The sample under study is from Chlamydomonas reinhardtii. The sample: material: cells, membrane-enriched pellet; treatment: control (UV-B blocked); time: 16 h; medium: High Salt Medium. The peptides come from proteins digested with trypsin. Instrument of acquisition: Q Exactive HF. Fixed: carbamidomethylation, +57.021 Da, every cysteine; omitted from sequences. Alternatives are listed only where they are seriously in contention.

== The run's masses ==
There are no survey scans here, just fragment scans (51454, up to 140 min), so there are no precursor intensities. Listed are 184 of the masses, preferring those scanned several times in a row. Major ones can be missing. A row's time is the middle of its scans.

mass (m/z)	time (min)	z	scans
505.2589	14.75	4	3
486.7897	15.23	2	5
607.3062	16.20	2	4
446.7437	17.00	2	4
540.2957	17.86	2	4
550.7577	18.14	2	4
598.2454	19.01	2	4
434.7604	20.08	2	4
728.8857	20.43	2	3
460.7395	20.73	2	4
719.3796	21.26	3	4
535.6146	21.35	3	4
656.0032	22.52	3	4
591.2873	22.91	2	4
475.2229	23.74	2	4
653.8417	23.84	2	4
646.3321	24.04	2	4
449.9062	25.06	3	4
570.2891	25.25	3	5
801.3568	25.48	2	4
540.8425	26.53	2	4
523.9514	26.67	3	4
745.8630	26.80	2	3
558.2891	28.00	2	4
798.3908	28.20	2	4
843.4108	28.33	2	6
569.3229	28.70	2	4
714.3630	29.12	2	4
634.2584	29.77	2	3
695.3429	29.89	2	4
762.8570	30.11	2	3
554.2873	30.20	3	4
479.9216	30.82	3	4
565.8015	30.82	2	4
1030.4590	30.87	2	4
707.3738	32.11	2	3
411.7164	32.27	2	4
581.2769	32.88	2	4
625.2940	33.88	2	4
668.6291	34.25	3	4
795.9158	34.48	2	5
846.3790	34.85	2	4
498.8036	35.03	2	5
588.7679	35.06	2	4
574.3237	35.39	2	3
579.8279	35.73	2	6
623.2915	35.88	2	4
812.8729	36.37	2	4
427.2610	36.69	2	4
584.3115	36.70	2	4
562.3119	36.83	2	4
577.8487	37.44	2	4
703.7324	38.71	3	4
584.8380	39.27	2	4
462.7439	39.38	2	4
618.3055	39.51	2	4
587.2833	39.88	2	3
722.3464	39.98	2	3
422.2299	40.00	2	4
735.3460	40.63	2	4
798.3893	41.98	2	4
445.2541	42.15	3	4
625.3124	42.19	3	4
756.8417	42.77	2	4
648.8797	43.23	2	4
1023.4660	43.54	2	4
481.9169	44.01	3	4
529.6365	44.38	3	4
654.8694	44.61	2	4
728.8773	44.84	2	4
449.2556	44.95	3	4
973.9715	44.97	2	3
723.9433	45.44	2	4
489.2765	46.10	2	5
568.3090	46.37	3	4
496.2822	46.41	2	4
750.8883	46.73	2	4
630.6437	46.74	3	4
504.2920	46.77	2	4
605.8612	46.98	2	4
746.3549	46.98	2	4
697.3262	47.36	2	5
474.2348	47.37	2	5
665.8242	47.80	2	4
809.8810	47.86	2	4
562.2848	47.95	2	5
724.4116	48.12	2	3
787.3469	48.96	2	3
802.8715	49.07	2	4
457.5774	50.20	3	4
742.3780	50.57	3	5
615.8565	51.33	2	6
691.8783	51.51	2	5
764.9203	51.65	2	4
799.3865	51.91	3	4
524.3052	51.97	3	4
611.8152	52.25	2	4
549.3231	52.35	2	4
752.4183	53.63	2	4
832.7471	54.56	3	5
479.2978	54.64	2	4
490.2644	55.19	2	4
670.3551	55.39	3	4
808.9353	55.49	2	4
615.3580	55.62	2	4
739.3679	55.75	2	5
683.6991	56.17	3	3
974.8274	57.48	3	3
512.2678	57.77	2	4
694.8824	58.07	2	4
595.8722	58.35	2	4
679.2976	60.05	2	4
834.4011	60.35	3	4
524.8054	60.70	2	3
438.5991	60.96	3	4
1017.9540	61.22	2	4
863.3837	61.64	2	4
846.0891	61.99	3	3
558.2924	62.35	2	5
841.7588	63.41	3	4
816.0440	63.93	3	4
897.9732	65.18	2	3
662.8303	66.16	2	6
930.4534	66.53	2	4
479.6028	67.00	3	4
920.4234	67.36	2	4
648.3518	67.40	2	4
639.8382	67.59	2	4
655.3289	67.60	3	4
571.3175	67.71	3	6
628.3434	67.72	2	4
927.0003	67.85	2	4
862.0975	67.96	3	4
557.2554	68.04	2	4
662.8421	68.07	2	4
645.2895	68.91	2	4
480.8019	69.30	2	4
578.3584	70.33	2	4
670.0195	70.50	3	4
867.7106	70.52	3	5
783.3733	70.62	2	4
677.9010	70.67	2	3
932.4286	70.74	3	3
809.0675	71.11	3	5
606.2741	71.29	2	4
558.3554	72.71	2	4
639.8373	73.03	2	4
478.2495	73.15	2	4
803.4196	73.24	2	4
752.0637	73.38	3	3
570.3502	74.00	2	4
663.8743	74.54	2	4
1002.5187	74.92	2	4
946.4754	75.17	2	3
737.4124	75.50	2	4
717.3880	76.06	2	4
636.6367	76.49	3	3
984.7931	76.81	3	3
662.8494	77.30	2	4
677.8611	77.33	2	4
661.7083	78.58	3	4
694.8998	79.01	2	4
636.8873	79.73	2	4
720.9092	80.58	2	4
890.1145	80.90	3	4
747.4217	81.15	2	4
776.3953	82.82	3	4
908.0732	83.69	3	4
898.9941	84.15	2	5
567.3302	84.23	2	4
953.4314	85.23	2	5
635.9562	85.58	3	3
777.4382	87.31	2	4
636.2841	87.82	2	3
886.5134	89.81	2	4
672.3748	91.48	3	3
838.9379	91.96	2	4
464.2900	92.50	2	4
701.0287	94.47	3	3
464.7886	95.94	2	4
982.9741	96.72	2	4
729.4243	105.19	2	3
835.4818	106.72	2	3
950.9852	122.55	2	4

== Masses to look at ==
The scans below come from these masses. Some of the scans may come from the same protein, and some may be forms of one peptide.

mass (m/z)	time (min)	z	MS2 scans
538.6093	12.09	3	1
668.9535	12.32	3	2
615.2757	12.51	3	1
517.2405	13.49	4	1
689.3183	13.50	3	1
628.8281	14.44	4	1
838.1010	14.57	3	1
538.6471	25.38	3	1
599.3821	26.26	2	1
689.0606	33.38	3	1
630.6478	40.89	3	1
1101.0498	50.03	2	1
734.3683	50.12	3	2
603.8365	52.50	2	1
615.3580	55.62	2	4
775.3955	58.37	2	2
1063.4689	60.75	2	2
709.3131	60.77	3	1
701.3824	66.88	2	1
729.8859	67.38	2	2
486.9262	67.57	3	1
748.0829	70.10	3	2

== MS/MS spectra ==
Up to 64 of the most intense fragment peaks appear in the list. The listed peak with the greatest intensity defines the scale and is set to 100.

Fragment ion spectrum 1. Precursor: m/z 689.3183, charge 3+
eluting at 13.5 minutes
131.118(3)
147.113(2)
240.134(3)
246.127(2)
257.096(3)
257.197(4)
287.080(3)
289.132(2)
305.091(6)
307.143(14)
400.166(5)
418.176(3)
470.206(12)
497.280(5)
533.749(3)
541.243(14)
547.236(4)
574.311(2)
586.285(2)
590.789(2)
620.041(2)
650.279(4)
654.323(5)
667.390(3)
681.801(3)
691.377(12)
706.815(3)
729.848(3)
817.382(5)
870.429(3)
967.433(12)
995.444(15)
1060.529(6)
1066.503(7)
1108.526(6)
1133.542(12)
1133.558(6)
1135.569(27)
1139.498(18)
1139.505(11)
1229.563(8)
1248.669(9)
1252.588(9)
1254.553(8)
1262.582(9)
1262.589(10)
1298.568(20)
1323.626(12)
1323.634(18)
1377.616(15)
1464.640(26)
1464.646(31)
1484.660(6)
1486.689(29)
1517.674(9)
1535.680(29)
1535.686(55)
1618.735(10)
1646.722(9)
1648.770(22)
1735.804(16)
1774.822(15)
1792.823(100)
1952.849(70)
Best candidate: ICGSIASDEGRHEIAYCK
Confidence in the match: 99%
Other possibilities: none
Marked peaks:
m/z 147.113: y1+
m/z 307.143: y2+
m/z 470.206: y3+
m/z 541.243: y4+
m/z 654.323: y5+
m/z 1133.558: y9+
m/z 1262.589: y10+
m/z 1377.616: y11+
m/z 1464.646: y12+
m/z 1535.686: y13+
m/z 1648.770: y14+
m/z 1735.804: y15+
m/z 1792.823: y16+
m/z 1952.849: y17+
m/z 418.176: b4+
m/z 706.815: b13++
m/z 289.132: y2-H2O+
m/z 1517.674: y13-H2O+
m/z 1774.822: y16-H2O+
m/z 400.166: b4-H2O+
m/z 246.127: a2+
m/z 287.080: internal CGS-H2O
m/z 305.091: internal CGS

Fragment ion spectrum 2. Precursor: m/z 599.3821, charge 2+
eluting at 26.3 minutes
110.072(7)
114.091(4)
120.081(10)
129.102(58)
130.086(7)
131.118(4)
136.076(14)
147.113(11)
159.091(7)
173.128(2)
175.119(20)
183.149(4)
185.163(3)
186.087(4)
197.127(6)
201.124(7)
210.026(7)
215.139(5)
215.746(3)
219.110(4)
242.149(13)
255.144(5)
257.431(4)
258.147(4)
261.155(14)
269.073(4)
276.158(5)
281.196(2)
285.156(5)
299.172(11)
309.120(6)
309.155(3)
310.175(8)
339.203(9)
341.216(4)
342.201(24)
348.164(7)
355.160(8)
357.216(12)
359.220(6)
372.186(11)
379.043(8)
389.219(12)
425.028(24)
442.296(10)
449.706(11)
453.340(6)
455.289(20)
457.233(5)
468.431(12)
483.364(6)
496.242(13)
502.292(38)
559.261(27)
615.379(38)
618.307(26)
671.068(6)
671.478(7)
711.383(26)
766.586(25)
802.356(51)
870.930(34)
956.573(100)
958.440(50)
Best candidate: LKDIIILQNK
Confidence in the match: 99%
Other possibilities: none
Marked peaks:
m/z 147.113: y1+
m/z 261.155: y2+
m/z 389.219: y3+
m/z 502.292: y4+
m/z 615.379: y5+
m/z 956.573: y8+
m/z 357.216: b3+
m/z 129.102: y1-H2O+
m/z 130.086: y1-NH3+
m/z 372.186: y3-NH3+
m/z 339.203: b3-H2O+
m/z 342.201: internal DII
m/z 453.340: internal IIIL
m/z 455.289: internal DIII

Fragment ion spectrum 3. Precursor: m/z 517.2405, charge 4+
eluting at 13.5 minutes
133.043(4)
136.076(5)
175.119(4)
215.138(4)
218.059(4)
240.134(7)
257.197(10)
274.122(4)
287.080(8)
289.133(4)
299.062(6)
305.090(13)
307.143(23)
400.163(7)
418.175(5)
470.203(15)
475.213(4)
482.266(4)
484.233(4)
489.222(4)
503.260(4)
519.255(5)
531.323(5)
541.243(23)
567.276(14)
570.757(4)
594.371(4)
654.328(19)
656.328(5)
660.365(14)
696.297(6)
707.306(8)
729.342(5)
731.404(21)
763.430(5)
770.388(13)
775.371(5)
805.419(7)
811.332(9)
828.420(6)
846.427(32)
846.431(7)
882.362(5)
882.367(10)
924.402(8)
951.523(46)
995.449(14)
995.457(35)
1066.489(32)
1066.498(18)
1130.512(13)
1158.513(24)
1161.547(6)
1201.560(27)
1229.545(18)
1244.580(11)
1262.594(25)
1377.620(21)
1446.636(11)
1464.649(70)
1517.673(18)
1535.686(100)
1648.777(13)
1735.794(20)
Same neutral mass as scan 1, in a different charge state and at about the same time. Shared peaks include that scan's y4+, y5+, y10+, y11+, y12+, y13+, y14+ and y15+.
Best candidate: ICGSIASDEGRHEIAYCK
Confidence in the match: 99%
Other possibilities: none
Marked peaks:
m/z 307.143: y2+
m/z 470.203: y3+
m/z 541.243: y4+
m/z 654.328: y5+
m/z 567.276: y9++
m/z 1262.594: y10+
m/z 1377.620: y11+
m/z 1464.649: y12+
m/z 1535.686: y13+
m/z 1648.777: y14+
m/z 1735.794: y15+
m/z 274.122: b2+
m/z 418.175: b4+
m/z 289.133: y2-H2O+
m/z 1244.580: y10-H2O+
m/z 1446.636: y12-H2O+
m/z 1517.673: y13-H2O+
m/z 400.163: b4-H2O+
m/z 218.059: internal CG
m/z 287.080: internal CGS-H2O
m/z 305.090: internal CGS
m/z 133.043: imm. C(cam)
m/z 136.076: imm. Y

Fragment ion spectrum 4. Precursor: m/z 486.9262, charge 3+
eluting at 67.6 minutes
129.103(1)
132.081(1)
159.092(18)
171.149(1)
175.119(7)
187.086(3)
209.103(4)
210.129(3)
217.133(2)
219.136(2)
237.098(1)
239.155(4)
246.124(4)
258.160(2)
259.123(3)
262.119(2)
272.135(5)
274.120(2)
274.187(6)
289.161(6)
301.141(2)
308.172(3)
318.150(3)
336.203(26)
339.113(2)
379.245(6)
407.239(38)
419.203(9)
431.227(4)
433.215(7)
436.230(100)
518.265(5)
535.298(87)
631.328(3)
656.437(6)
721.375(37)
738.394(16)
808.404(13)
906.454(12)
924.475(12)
Best candidate: VVHAPFSWVFNR
Confidence in the match: 99%
Other possibilities: none
Marked peaks:
m/z 175.119: y1+
m/z 289.161: y2+
m/z 436.230: y3+
m/z 535.298: y4+
m/z 721.375: y5+
m/z 808.404: y6+
m/z 336.203: b3+
m/z 407.239: b4+
m/z 738.394: b7+
m/z 924.475: b8+
m/z 272.135: y2-NH3+
m/z 419.203: y3-NH3+
m/z 906.454: b8-H2O+
m/z 171.149: a2+
m/z 379.245: a4+
m/z 209.103: internal HA
m/z 246.124: internal SW-CO
m/z 262.119: internal FN
m/z 274.120: internal SW
m/z 308.172: internal VHA
m/z 159.092: imm. W

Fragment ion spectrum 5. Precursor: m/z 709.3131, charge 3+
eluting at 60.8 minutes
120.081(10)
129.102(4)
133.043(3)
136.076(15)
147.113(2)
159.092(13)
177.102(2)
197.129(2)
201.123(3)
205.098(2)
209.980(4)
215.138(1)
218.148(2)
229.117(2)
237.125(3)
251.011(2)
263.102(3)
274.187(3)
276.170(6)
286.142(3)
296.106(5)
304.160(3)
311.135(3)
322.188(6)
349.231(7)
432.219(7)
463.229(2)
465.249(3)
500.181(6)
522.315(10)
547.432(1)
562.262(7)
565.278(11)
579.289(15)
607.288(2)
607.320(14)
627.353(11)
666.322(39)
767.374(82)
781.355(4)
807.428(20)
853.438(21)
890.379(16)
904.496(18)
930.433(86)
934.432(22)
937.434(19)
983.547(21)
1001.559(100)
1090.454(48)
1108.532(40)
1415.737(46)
Best candidate: TENNPYLGFCYTSFQER
Confidence in the match: 90%
Other possibilities: none
Marked peaks:
m/z 304.160: y2+
m/z 432.219: y3+
m/z 579.289: y4+
m/z 666.322: y5+
m/z 767.374: y6+
m/z 930.433: y7+
m/z 1090.454: y8+
m/z 562.262: y4-NH3+
m/z 177.102: internal GF-CO
m/z 205.098: internal GF
m/z 120.081: imm. F
m/z 133.043: imm. C(cam)
m/z 136.076: imm. Y

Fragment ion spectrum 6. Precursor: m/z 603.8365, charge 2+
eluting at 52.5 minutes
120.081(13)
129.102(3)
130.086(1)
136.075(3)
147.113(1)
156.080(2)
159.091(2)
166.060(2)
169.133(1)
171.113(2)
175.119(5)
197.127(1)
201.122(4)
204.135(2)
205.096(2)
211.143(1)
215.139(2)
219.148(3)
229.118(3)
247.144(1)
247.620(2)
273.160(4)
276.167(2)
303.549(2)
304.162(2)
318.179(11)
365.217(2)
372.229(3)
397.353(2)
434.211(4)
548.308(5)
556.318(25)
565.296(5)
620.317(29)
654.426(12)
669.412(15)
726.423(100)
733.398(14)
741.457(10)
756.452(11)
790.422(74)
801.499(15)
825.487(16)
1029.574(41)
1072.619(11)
Best candidate: IGFVGLGAM(ox)GLR
Confidence in the match: 99%
Other possibilities: none
Marked peaks:
m/z 175.119: y1+
m/z 620.317: y6+
m/z 733.398: y7+
m/z 790.422: y8+
m/z 171.113: b2+
m/z 318.179: b3+
m/z 556.318: y6-CH4SO+
m/z 726.423: y8-CH4SO+
m/z 825.487: y9-CH4SO+
m/z 304.162: internal GFV
m/z 120.081: imm. F

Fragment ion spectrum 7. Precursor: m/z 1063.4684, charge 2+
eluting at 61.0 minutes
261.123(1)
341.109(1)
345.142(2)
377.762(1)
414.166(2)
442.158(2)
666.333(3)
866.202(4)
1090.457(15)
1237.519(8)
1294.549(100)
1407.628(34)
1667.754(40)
Best candidate: TENNPYLGFCYTSFQER
Confidence in the match: 90%
Other possibilities: none
Marked peaks:
m/z 666.333: y5+
m/z 1090.457: y8+
m/z 1237.519: y9+
m/z 1294.549: y10+
m/z 1407.628: y11+
m/z 1667.754: y13+
m/z 345.142: b3+
m/z 442.158: b4-NH3+
m/z 261.123: internal PY

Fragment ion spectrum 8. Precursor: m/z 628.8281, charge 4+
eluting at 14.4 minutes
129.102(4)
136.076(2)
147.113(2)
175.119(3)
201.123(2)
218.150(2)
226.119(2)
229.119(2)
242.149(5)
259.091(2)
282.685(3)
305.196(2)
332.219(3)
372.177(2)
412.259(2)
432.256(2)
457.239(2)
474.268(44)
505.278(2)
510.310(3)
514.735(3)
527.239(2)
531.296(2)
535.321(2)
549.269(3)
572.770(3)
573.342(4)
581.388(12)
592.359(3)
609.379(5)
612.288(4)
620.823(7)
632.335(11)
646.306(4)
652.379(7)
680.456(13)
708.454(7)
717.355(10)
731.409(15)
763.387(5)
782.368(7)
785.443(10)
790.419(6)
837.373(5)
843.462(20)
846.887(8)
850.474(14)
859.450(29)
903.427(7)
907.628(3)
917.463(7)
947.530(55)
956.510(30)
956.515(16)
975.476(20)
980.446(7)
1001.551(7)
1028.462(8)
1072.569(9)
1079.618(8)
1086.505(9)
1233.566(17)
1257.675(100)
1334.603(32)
Best candidate: RKPQVVIEEVTEEDEQKEQAK
Confidence in the match: 99%
Other possibilities: none
Marked peaks:
m/z 147.113: y1+
m/z 218.150: y2+
m/z 731.409: y6+
m/z 975.476: y8+
m/z 1233.566: y10+
m/z 1334.603: y11+
m/z 717.355: y12++
m/z 510.310: b4+
m/z 609.379: b5+
m/z 305.196: b5++
m/z 708.454: b6+
m/z 1079.618: b9+
m/z 129.102: y1-H2O+
m/z 201.123: y2-NH3+
m/z 457.239: y4-H2O+
m/z 1086.505: y9-H2O+
m/z 837.373: y14-H2O++
m/z 592.359: b5-NH3+
m/z 581.388: a5+
m/z 680.456: a6+
m/z 372.177: internal IEE

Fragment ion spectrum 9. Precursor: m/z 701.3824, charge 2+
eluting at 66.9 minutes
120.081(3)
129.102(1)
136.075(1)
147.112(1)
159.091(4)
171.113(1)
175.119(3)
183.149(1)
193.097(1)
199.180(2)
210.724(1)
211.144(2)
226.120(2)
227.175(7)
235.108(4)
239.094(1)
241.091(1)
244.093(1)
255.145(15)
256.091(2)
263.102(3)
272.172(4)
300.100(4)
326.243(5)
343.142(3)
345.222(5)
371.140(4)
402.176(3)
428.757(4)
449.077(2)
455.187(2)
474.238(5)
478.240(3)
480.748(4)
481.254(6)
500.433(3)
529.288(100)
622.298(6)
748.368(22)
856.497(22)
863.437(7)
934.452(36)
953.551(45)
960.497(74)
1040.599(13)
Best candidate: DFVSPPQMIVIR
Confidence in the match: 90%
Other possibilities: none
Marked peaks:
m/z 175.119: y1+
m/z 856.497: y7+
m/z 428.757: y7++
m/z 953.551: y8+
m/z 1040.599: y9+
m/z 263.102: b2+
m/z 235.108: a2+
m/z 326.243: internal IVI
m/z 120.081: imm. F

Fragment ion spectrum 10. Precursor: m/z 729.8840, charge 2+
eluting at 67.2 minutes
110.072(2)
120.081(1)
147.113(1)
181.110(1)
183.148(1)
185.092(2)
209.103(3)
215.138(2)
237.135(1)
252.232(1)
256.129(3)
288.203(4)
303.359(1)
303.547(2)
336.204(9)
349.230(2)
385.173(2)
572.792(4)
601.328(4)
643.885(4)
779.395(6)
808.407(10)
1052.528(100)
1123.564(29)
Best candidate: VVHAPFSWVFNR
Confidence in the match: 90%
Other possibilities: none
Marked peaks:
m/z 808.407: y6+
m/z 1052.528: y8+
m/z 1123.564: y9+
m/z 336.204: b3+
m/z 181.110: internal HA-CO
m/z 209.103: internal HA
m/z 237.135: internal VH
m/z 110.072: imm. H
m/z 120.081: imm. F

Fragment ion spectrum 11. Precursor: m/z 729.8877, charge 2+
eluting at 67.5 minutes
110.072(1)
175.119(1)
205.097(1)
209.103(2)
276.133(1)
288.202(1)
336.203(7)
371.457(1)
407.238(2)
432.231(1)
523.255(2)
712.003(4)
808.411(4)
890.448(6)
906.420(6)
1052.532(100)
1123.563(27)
Same neutral mass as scan 4, in a different charge state and at about the same time. Recurring here: that scan's b3+, b4+, y1+ and y6+.
Best candidate: VVHAPFSWVFNR
Confidence in the match: 90%
Other possibilities: none
Marked peaks:
m/z 175.119: y1+
m/z 808.411: y6+
m/z 1052.532: y8+
m/z 1123.563: y9+
m/z 336.203: b3+
m/z 407.238: b4+
m/z 209.103: internal HA
m/z 110.072: imm. H

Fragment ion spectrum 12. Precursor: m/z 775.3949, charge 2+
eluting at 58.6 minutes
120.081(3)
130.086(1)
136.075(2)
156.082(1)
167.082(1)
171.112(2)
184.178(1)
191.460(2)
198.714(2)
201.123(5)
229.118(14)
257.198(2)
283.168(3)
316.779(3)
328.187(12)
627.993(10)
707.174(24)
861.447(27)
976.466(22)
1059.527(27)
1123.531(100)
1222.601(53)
Best candidate: DLVVFDSNSIAVDR
Confidence in the match: 90%
Other possibilities: none
Marked peaks:
m/z 861.447: y8+
m/z 976.466: y9+
m/z 1123.531: y10+
m/z 1222.601: y11+
m/z 229.118: b2+
m/z 328.187: b3+
m/z 201.123: a2+
m/z 171.112: internal AV
m/z 120.081: imm. F

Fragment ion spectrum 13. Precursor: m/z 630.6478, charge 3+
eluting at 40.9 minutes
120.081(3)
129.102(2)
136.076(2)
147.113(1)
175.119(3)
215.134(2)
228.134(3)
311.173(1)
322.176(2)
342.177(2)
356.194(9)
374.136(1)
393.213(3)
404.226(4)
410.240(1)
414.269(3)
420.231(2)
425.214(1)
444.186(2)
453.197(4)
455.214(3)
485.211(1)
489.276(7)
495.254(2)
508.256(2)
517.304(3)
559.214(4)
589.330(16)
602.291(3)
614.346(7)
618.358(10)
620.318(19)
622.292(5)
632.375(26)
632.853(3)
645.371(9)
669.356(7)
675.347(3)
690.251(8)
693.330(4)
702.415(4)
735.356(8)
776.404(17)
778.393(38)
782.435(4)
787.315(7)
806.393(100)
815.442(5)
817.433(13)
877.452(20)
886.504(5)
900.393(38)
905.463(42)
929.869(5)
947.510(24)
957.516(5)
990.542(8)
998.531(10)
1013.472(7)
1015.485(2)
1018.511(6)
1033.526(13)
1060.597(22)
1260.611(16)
Best candidate: SDEKDDPIIVCTLTAGR
Confidence in the match: 99%
Other possibilities: none
Marked peaks:
m/z 175.119: y1+
m/z 404.226: y4+
m/z 517.304: y5+
m/z 618.358: y6+
m/z 778.393: y7+
m/z 877.452: y8+
m/z 990.542: y9+
m/z 690.251: b6+
m/z 787.315: b7+
m/z 900.393: b8+
m/z 1013.472: b9+
m/z 735.356: b13-NH3++

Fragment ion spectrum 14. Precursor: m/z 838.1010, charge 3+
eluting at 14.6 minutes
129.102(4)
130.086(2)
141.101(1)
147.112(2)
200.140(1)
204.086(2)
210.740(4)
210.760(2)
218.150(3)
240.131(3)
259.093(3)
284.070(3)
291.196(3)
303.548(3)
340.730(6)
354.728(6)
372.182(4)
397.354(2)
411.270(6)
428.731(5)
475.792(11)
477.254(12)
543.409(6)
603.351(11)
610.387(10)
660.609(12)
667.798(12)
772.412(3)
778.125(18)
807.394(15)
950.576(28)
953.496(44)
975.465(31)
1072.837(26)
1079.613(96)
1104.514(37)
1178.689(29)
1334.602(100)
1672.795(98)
Same neutral mass as scan 8, in a different charge state and at about the same time. Shared peaks include scan 8's b9+, y1+, y2+, y8+ and y11+.
Best candidate: RKPQVVIEEVTEEDEQKEQAK
Confidence in the match: 99%
Other possibilities: none
Marked peaks:
m/z 147.112: y1+
m/z 218.150: y2+
m/z 603.351: y5+
m/z 975.465: y8+
m/z 1104.514: y9+
m/z 1334.602: y11+
m/z 667.798: y11++
m/z 354.728: b6++
m/z 411.270: b7++
m/z 950.576: b8+
m/z 475.792: b8++
m/z 1079.613: b9+
m/z 1178.689: b10+
m/z 129.102: y1-H2O+
m/z 130.086: y1-NH3+
m/z 200.140: y2-H2O+
m/z 259.093: internal EE

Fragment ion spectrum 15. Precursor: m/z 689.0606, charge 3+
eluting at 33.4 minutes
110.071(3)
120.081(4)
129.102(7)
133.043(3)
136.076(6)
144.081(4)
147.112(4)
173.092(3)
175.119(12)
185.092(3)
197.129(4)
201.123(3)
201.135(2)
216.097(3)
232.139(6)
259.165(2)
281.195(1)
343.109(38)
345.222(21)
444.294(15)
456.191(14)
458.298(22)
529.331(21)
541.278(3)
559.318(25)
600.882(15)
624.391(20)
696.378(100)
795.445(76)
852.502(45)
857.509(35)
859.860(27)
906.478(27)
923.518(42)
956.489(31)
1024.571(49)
Best candidate: LSRPGIVEATPSSGAIAPLTK
Confidence in the match: 90%
Other possibilities: none
Marked peaks:
m/z 147.112: y1+
m/z 458.298: y4+
m/z 529.331: y5+
m/z 857.509: y9+
m/z 201.123: b2+
m/z 624.391: b6+
m/z 852.502: b8+
m/z 923.518: b9+
m/z 1024.571: b10+
m/z 129.102: y1-H2O+
m/z 795.445: b17-H2O++
m/z 173.092: internal AT
m/z 185.092: internal PS
m/z 216.097: internal SGA

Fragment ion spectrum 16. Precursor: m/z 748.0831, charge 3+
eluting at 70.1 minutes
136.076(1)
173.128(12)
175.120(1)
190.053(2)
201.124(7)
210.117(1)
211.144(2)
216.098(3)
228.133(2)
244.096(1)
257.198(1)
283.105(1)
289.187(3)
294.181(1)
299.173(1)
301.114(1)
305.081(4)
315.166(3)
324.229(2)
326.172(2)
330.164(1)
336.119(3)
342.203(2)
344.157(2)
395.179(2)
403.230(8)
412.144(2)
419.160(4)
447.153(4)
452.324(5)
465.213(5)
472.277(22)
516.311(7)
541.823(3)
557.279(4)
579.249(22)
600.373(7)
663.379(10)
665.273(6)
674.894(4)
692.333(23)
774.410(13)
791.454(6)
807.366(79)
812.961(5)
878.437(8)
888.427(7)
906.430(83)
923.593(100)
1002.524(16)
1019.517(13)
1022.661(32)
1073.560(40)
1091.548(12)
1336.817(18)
Best candidate: SLEDGYLQSQVVPLLKPVEK
Confidence in the match: 90%
Other possibilities: none
Marked peaks:
m/z 472.277: y4+
m/z 600.373: y5+
m/z 923.593: y8+
m/z 1022.661: y9+
m/z 1336.817: y12+
m/z 201.124: b2+
m/z 330.164: b3+
m/z 665.273: b6+
m/z 906.430: b8+
m/z 173.128: a2+
m/z 211.144: internal PL
m/z 216.098: internal QS
m/z 228.133: internal QV
m/z 315.166: internal SQV
m/z 324.229: internal PLL
m/z 326.172: internal PVE
m/z 336.119: internal DGY
m/z 344.157: internal QSQ
m/z 452.324: internal PLLK
m/z 136.076: imm. Y

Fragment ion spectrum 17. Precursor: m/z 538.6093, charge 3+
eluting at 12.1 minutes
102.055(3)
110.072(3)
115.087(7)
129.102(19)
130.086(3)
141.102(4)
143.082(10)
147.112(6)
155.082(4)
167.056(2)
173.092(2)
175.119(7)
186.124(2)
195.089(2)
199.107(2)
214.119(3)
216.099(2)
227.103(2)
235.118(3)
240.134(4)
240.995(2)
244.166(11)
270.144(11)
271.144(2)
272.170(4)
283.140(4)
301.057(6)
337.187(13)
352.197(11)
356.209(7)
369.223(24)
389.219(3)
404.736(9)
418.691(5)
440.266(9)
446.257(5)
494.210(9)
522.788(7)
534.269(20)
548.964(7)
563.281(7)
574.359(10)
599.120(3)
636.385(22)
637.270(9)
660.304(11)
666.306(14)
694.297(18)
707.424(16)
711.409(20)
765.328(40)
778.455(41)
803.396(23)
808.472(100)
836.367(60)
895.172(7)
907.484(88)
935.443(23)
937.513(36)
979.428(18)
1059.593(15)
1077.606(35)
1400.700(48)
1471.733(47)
Best candidate: AAAGGGGAGHEAAVPAPPR
Confidence in the match: 99%
Other possibilities: none
Marked peaks:
m/z 175.119: y1+
m/z 272.170: y2+
m/z 369.223: y3+
m/z 440.266: y4+
m/z 636.385: y6+
m/z 707.424: y7+
m/z 778.455: y8+
m/z 907.484: y9+
m/z 522.788: y10++
m/z 1400.700: y16+
m/z 1471.733: y17+
m/z 143.082: b2+
m/z 214.119: b3+
m/z 271.144: b4+
m/z 836.367: b11+
m/z 418.691: b11++
m/z 352.197: y3-NH3+
m/z 115.087: a2+
m/z 186.124: a3+
m/z 195.089: internal GH
m/z 102.055: imm. E
m/z 110.072: imm. H

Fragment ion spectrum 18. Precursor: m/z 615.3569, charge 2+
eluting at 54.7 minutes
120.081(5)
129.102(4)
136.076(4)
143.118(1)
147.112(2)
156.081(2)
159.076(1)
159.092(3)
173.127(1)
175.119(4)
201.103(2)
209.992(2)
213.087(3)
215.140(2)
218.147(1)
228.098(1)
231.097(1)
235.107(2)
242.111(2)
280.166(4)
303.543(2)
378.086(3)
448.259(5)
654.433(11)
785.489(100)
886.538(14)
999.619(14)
Best candidate: ETLTPSLLLSR
Confidence in the match: 90%
Other possibilities: none
Marked peaks:
m/z 175.119: y1+
m/z 785.489: y7+
m/z 886.538: y8+
m/z 999.619: y9+
m/z 231.097: b2+
m/z 213.087: b2-H2O+
m/z 215.140: internal TL

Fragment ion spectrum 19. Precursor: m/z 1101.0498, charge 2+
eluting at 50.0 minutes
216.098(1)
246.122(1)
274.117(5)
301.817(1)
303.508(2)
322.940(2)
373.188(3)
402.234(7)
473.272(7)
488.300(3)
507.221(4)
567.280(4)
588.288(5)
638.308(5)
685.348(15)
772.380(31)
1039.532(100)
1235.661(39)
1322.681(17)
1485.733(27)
Best candidate: SWVSQQYSPVPGISPDAPASK
Confidence in the match: 99%
Other possibilities: none
Marked peaks:
m/z 402.234: y4+
m/z 473.272: y5+
m/z 685.348: y7+
m/z 772.380: y8+
m/z 1039.532: y11+
m/z 1235.661: y13+
m/z 1322.681: y14+
m/z 1485.733: y15+
m/z 274.117: b2+
m/z 373.188: b3+
m/z 588.288: b5+
m/z 246.122: a2+
m/z 216.098: internal SQ
m/z 507.221: internal SQQY

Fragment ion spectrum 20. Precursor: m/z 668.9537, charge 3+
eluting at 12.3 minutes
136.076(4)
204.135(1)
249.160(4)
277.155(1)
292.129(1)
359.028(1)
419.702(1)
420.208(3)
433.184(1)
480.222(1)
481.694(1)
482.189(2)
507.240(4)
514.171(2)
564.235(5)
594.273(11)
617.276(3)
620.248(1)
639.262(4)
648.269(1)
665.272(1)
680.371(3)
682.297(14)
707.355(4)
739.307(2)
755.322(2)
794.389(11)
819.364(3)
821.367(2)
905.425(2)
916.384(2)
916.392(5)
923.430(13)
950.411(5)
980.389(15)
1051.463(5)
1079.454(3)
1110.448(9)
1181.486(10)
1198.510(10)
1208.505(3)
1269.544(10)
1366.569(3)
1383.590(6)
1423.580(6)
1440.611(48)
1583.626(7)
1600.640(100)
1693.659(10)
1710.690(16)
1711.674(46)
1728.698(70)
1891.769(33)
Best candidate: IYQCGNAACERPSCYR
Confidence in the match: 99%
Other possibilities: none
Marked peaks:
m/z 682.297: y5+
m/z 419.702: y6++
m/z 564.235: y8++
m/z 1198.510: y9+
m/z 1269.544: y10+
m/z 1383.590: y11+
m/z 1440.611: y12+
m/z 1600.640: y13+
m/z 1728.698: y14+
m/z 1891.769: y15+
m/z 277.155: b2+
m/z 665.272: y5-NH3+
m/z 821.367: y6-NH3+
m/z 950.411: y7-NH3+
m/z 1110.448: y8-NH3+
m/z 1181.486: y9-NH3+
m/z 1366.569: y11-NH3+
m/z 1423.580: y12-NH3+
m/z 1583.626: y13-NH3+
m/z 1710.690: y14-H2O+
m/z 1711.674: y14-NH3+
m/z 249.160: a2+
m/z 292.129: internal YQ
m/z 136.076: imm. Y

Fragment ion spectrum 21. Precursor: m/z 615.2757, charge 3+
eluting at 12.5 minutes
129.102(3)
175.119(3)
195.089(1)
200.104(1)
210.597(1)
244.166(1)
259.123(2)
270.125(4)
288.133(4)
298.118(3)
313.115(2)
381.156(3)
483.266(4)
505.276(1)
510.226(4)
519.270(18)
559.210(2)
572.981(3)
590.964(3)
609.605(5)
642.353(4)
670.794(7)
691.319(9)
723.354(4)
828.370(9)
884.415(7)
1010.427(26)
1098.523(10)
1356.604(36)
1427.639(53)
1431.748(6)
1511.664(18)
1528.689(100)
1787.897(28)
Best candidate: EWTAEENRHGDVMNR
Confidence in the match: 99%
Other possibilities: none
Marked peaks:
m/z 175.119: y1+
m/z 519.270: y4+
m/z 691.319: y6+
m/z 828.370: y7+
m/z 1098.523: y9+
m/z 1356.604: y11+
m/z 1427.639: y12+
m/z 1528.689: y13+
m/z 1511.664: y13-NH3+
m/z 298.118: b2-H2O+
m/z 288.133: a2+
m/z 609.605: p-NH3+++
m/z 195.089: internal HG

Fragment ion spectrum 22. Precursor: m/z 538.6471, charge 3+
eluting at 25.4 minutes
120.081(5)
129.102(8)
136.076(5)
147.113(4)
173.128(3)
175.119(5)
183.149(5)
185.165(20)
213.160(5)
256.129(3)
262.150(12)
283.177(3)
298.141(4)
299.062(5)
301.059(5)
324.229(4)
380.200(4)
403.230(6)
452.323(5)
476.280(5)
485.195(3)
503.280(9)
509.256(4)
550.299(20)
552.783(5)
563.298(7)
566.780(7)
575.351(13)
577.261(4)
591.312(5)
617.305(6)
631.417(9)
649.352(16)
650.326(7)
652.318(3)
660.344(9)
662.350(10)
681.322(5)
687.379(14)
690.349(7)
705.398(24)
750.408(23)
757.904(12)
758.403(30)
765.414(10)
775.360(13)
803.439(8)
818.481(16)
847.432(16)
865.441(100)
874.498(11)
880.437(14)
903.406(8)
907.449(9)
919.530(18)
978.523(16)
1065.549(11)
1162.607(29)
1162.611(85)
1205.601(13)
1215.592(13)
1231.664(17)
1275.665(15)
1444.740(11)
Best candidate: KPLLPGKDYVDQLK
Confidence in the match: 90%
Other possibilities: none
Marked peaks:
m/z 147.113: y1+
m/z 503.280: y4+
m/z 765.414: y6+
m/z 880.437: y7+
m/z 1065.549: y9+
m/z 1162.611: y10+
m/z 452.323: b4+
m/z 129.102: y1-H2O+
m/z 136.076: imm. Y

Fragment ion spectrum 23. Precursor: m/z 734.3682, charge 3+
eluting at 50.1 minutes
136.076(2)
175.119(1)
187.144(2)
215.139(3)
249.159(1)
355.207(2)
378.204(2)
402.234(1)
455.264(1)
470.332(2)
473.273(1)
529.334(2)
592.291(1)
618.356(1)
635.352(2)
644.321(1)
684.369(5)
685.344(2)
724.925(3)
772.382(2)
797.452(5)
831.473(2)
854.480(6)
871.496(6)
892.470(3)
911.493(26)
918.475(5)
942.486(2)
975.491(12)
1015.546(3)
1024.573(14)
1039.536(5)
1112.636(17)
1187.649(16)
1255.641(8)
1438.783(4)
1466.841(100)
The same neutral mass as scan 19, in a different charge state and at about the same time. Recurring here: that scan's y4+, y5+, y7+, y8+ and y11+.
Best candidate: SWVSQQYSPVPGISPDAPASK
Confidence in the match: 90%
Other possibilities: none
Marked peaks:
m/z 402.234: y4+
m/z 473.273: y5+
m/z 685.344: y7+
m/z 772.382: y8+
m/z 942.486: y10+
m/z 1039.536: y11+
m/z 455.264: y5-H2O+
m/z 136.076: imm. Y
Probably co-isolated: TLYLGGPEVLTM(ox)R (2+, m/z 733.39): y1+ 175.119, b2+ 215.139, b3+ 378.204, y5+ 635.352, y8+ 918.475, y9+ 975.491

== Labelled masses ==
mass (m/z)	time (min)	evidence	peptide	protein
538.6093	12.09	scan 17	AAAGGGGAGHEAAVPAPPR	3-hydroxyisobutyrate dehydrogenase (A0A2K3CYQ5)
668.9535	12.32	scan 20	IYQCGNAACERPSCYR	Elongation factor Tu, chloroplastic (A8I232)
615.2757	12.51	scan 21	EWTAEENRHGDVMNR	Uncharacterized protein (A8IQB8)
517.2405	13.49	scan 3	ICGSIASDEGRHEIAYCK	Uncharacterized protein (A8IQB8)
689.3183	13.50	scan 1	ICGSIASDEGRHEIAYCK	Uncharacterized protein (A8IQB8)
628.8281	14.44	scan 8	RKPQVVIEEVTEEDEQKEQAK	FK506-binding protein (A0A2K3CXM5)
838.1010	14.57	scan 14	RKPQVVIEEVTEEDEQKEQAK	FK506-binding protein (A0A2K3CXM5)
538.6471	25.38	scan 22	KPLLPGKDYVDQLK	Mitogen-activated protein kinase (A8IKD6)
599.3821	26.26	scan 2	LKDIIILQNK	Elongation factor Tu, chloroplastic (A8I232)
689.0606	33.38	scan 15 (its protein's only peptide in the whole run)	LSRPGIVEATPSSGAIAPLTK	Uncharacterized protein (A0A2K3E6E5) (rests on one peptide)
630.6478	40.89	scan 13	SDEKDDPIIVCTLTAGR	FK506-binding protein (A0A2K3CXM5)
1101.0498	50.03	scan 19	SWVSQQYSPVPGISPDAPASK	3-hydroxyisobutyrate dehydrogenase (A0A2K3CYQ5)
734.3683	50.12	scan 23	SWVSQQYSPVPGISPDAPASK	3-hydroxyisobutyrate dehydrogenase (A0A2K3CYQ5)
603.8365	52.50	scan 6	IGFVGLGAM(ox)GLR	3-hydroxyisobutyrate dehydrogenase (A0A2K3CYQ5)
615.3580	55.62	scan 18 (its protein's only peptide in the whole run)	ETLTPSLLLSR	Peptidase M20 dimerisation domain-containing protein (A0A2K3CQS1) (rests on one peptide)
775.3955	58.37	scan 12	DLVVFDSNSIAVDR	3-hydroxyisobutyrate dehydrogenase (A0A2K3CYQ5)
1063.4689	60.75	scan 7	TENNPYLGFCYTSFQER	Uncharacterized protein (A8IQB8)
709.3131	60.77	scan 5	TENNPYLGFCYTSFQER	Uncharacterized protein (A8IQB8)
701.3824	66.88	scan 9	DFVSPPQMIVIR	Elongation factor Tu, chloroplastic (A8I232)
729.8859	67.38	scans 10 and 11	VVHAPFSWVFNR	Uncharacterized protein (A8IQB8)
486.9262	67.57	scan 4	VVHAPFSWVFNR	Uncharacterized protein (A8IQB8)
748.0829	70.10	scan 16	SLEDGYLQSQVVPLLKPVEK	Uncharacterized protein (A8IQB8)

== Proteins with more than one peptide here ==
- Scans 1, 3, 4, 5, 7, 10, 11, 16 and 21: 5 peptides of Uncharacterized protein (CHLRE_17g701700v5, A8IQB8). These scans cover residues 72-91, 169-183, 212-228, 252-269 and 386-397 of its 401 residues.
- Scans 2, 9 and 20: 3 peptides of Elongation factor Tu, chloroplastic (CHLRE_02g098450v5, A8I232). These scans cover residues 81-96, 173-182 and 240-251 of its 462 residues.
- Scans 6, 12, 17, 19 and 23: 4 peptides of 3-hydroxyisobutyrate dehydrogenase (CHLRE_14g630859v5, A0A2K3CYQ5). These scans cover residues 23-34, 45-58, 90-108 and 302-322 of its 403 residues.
- Scans 8, 13 and 14: 2 peptides of FK506-binding protein (CHLRE_14g616100v5, A0A2K3CXM5). These scans cover residues 48-64 and 185-205 of its 420 residues.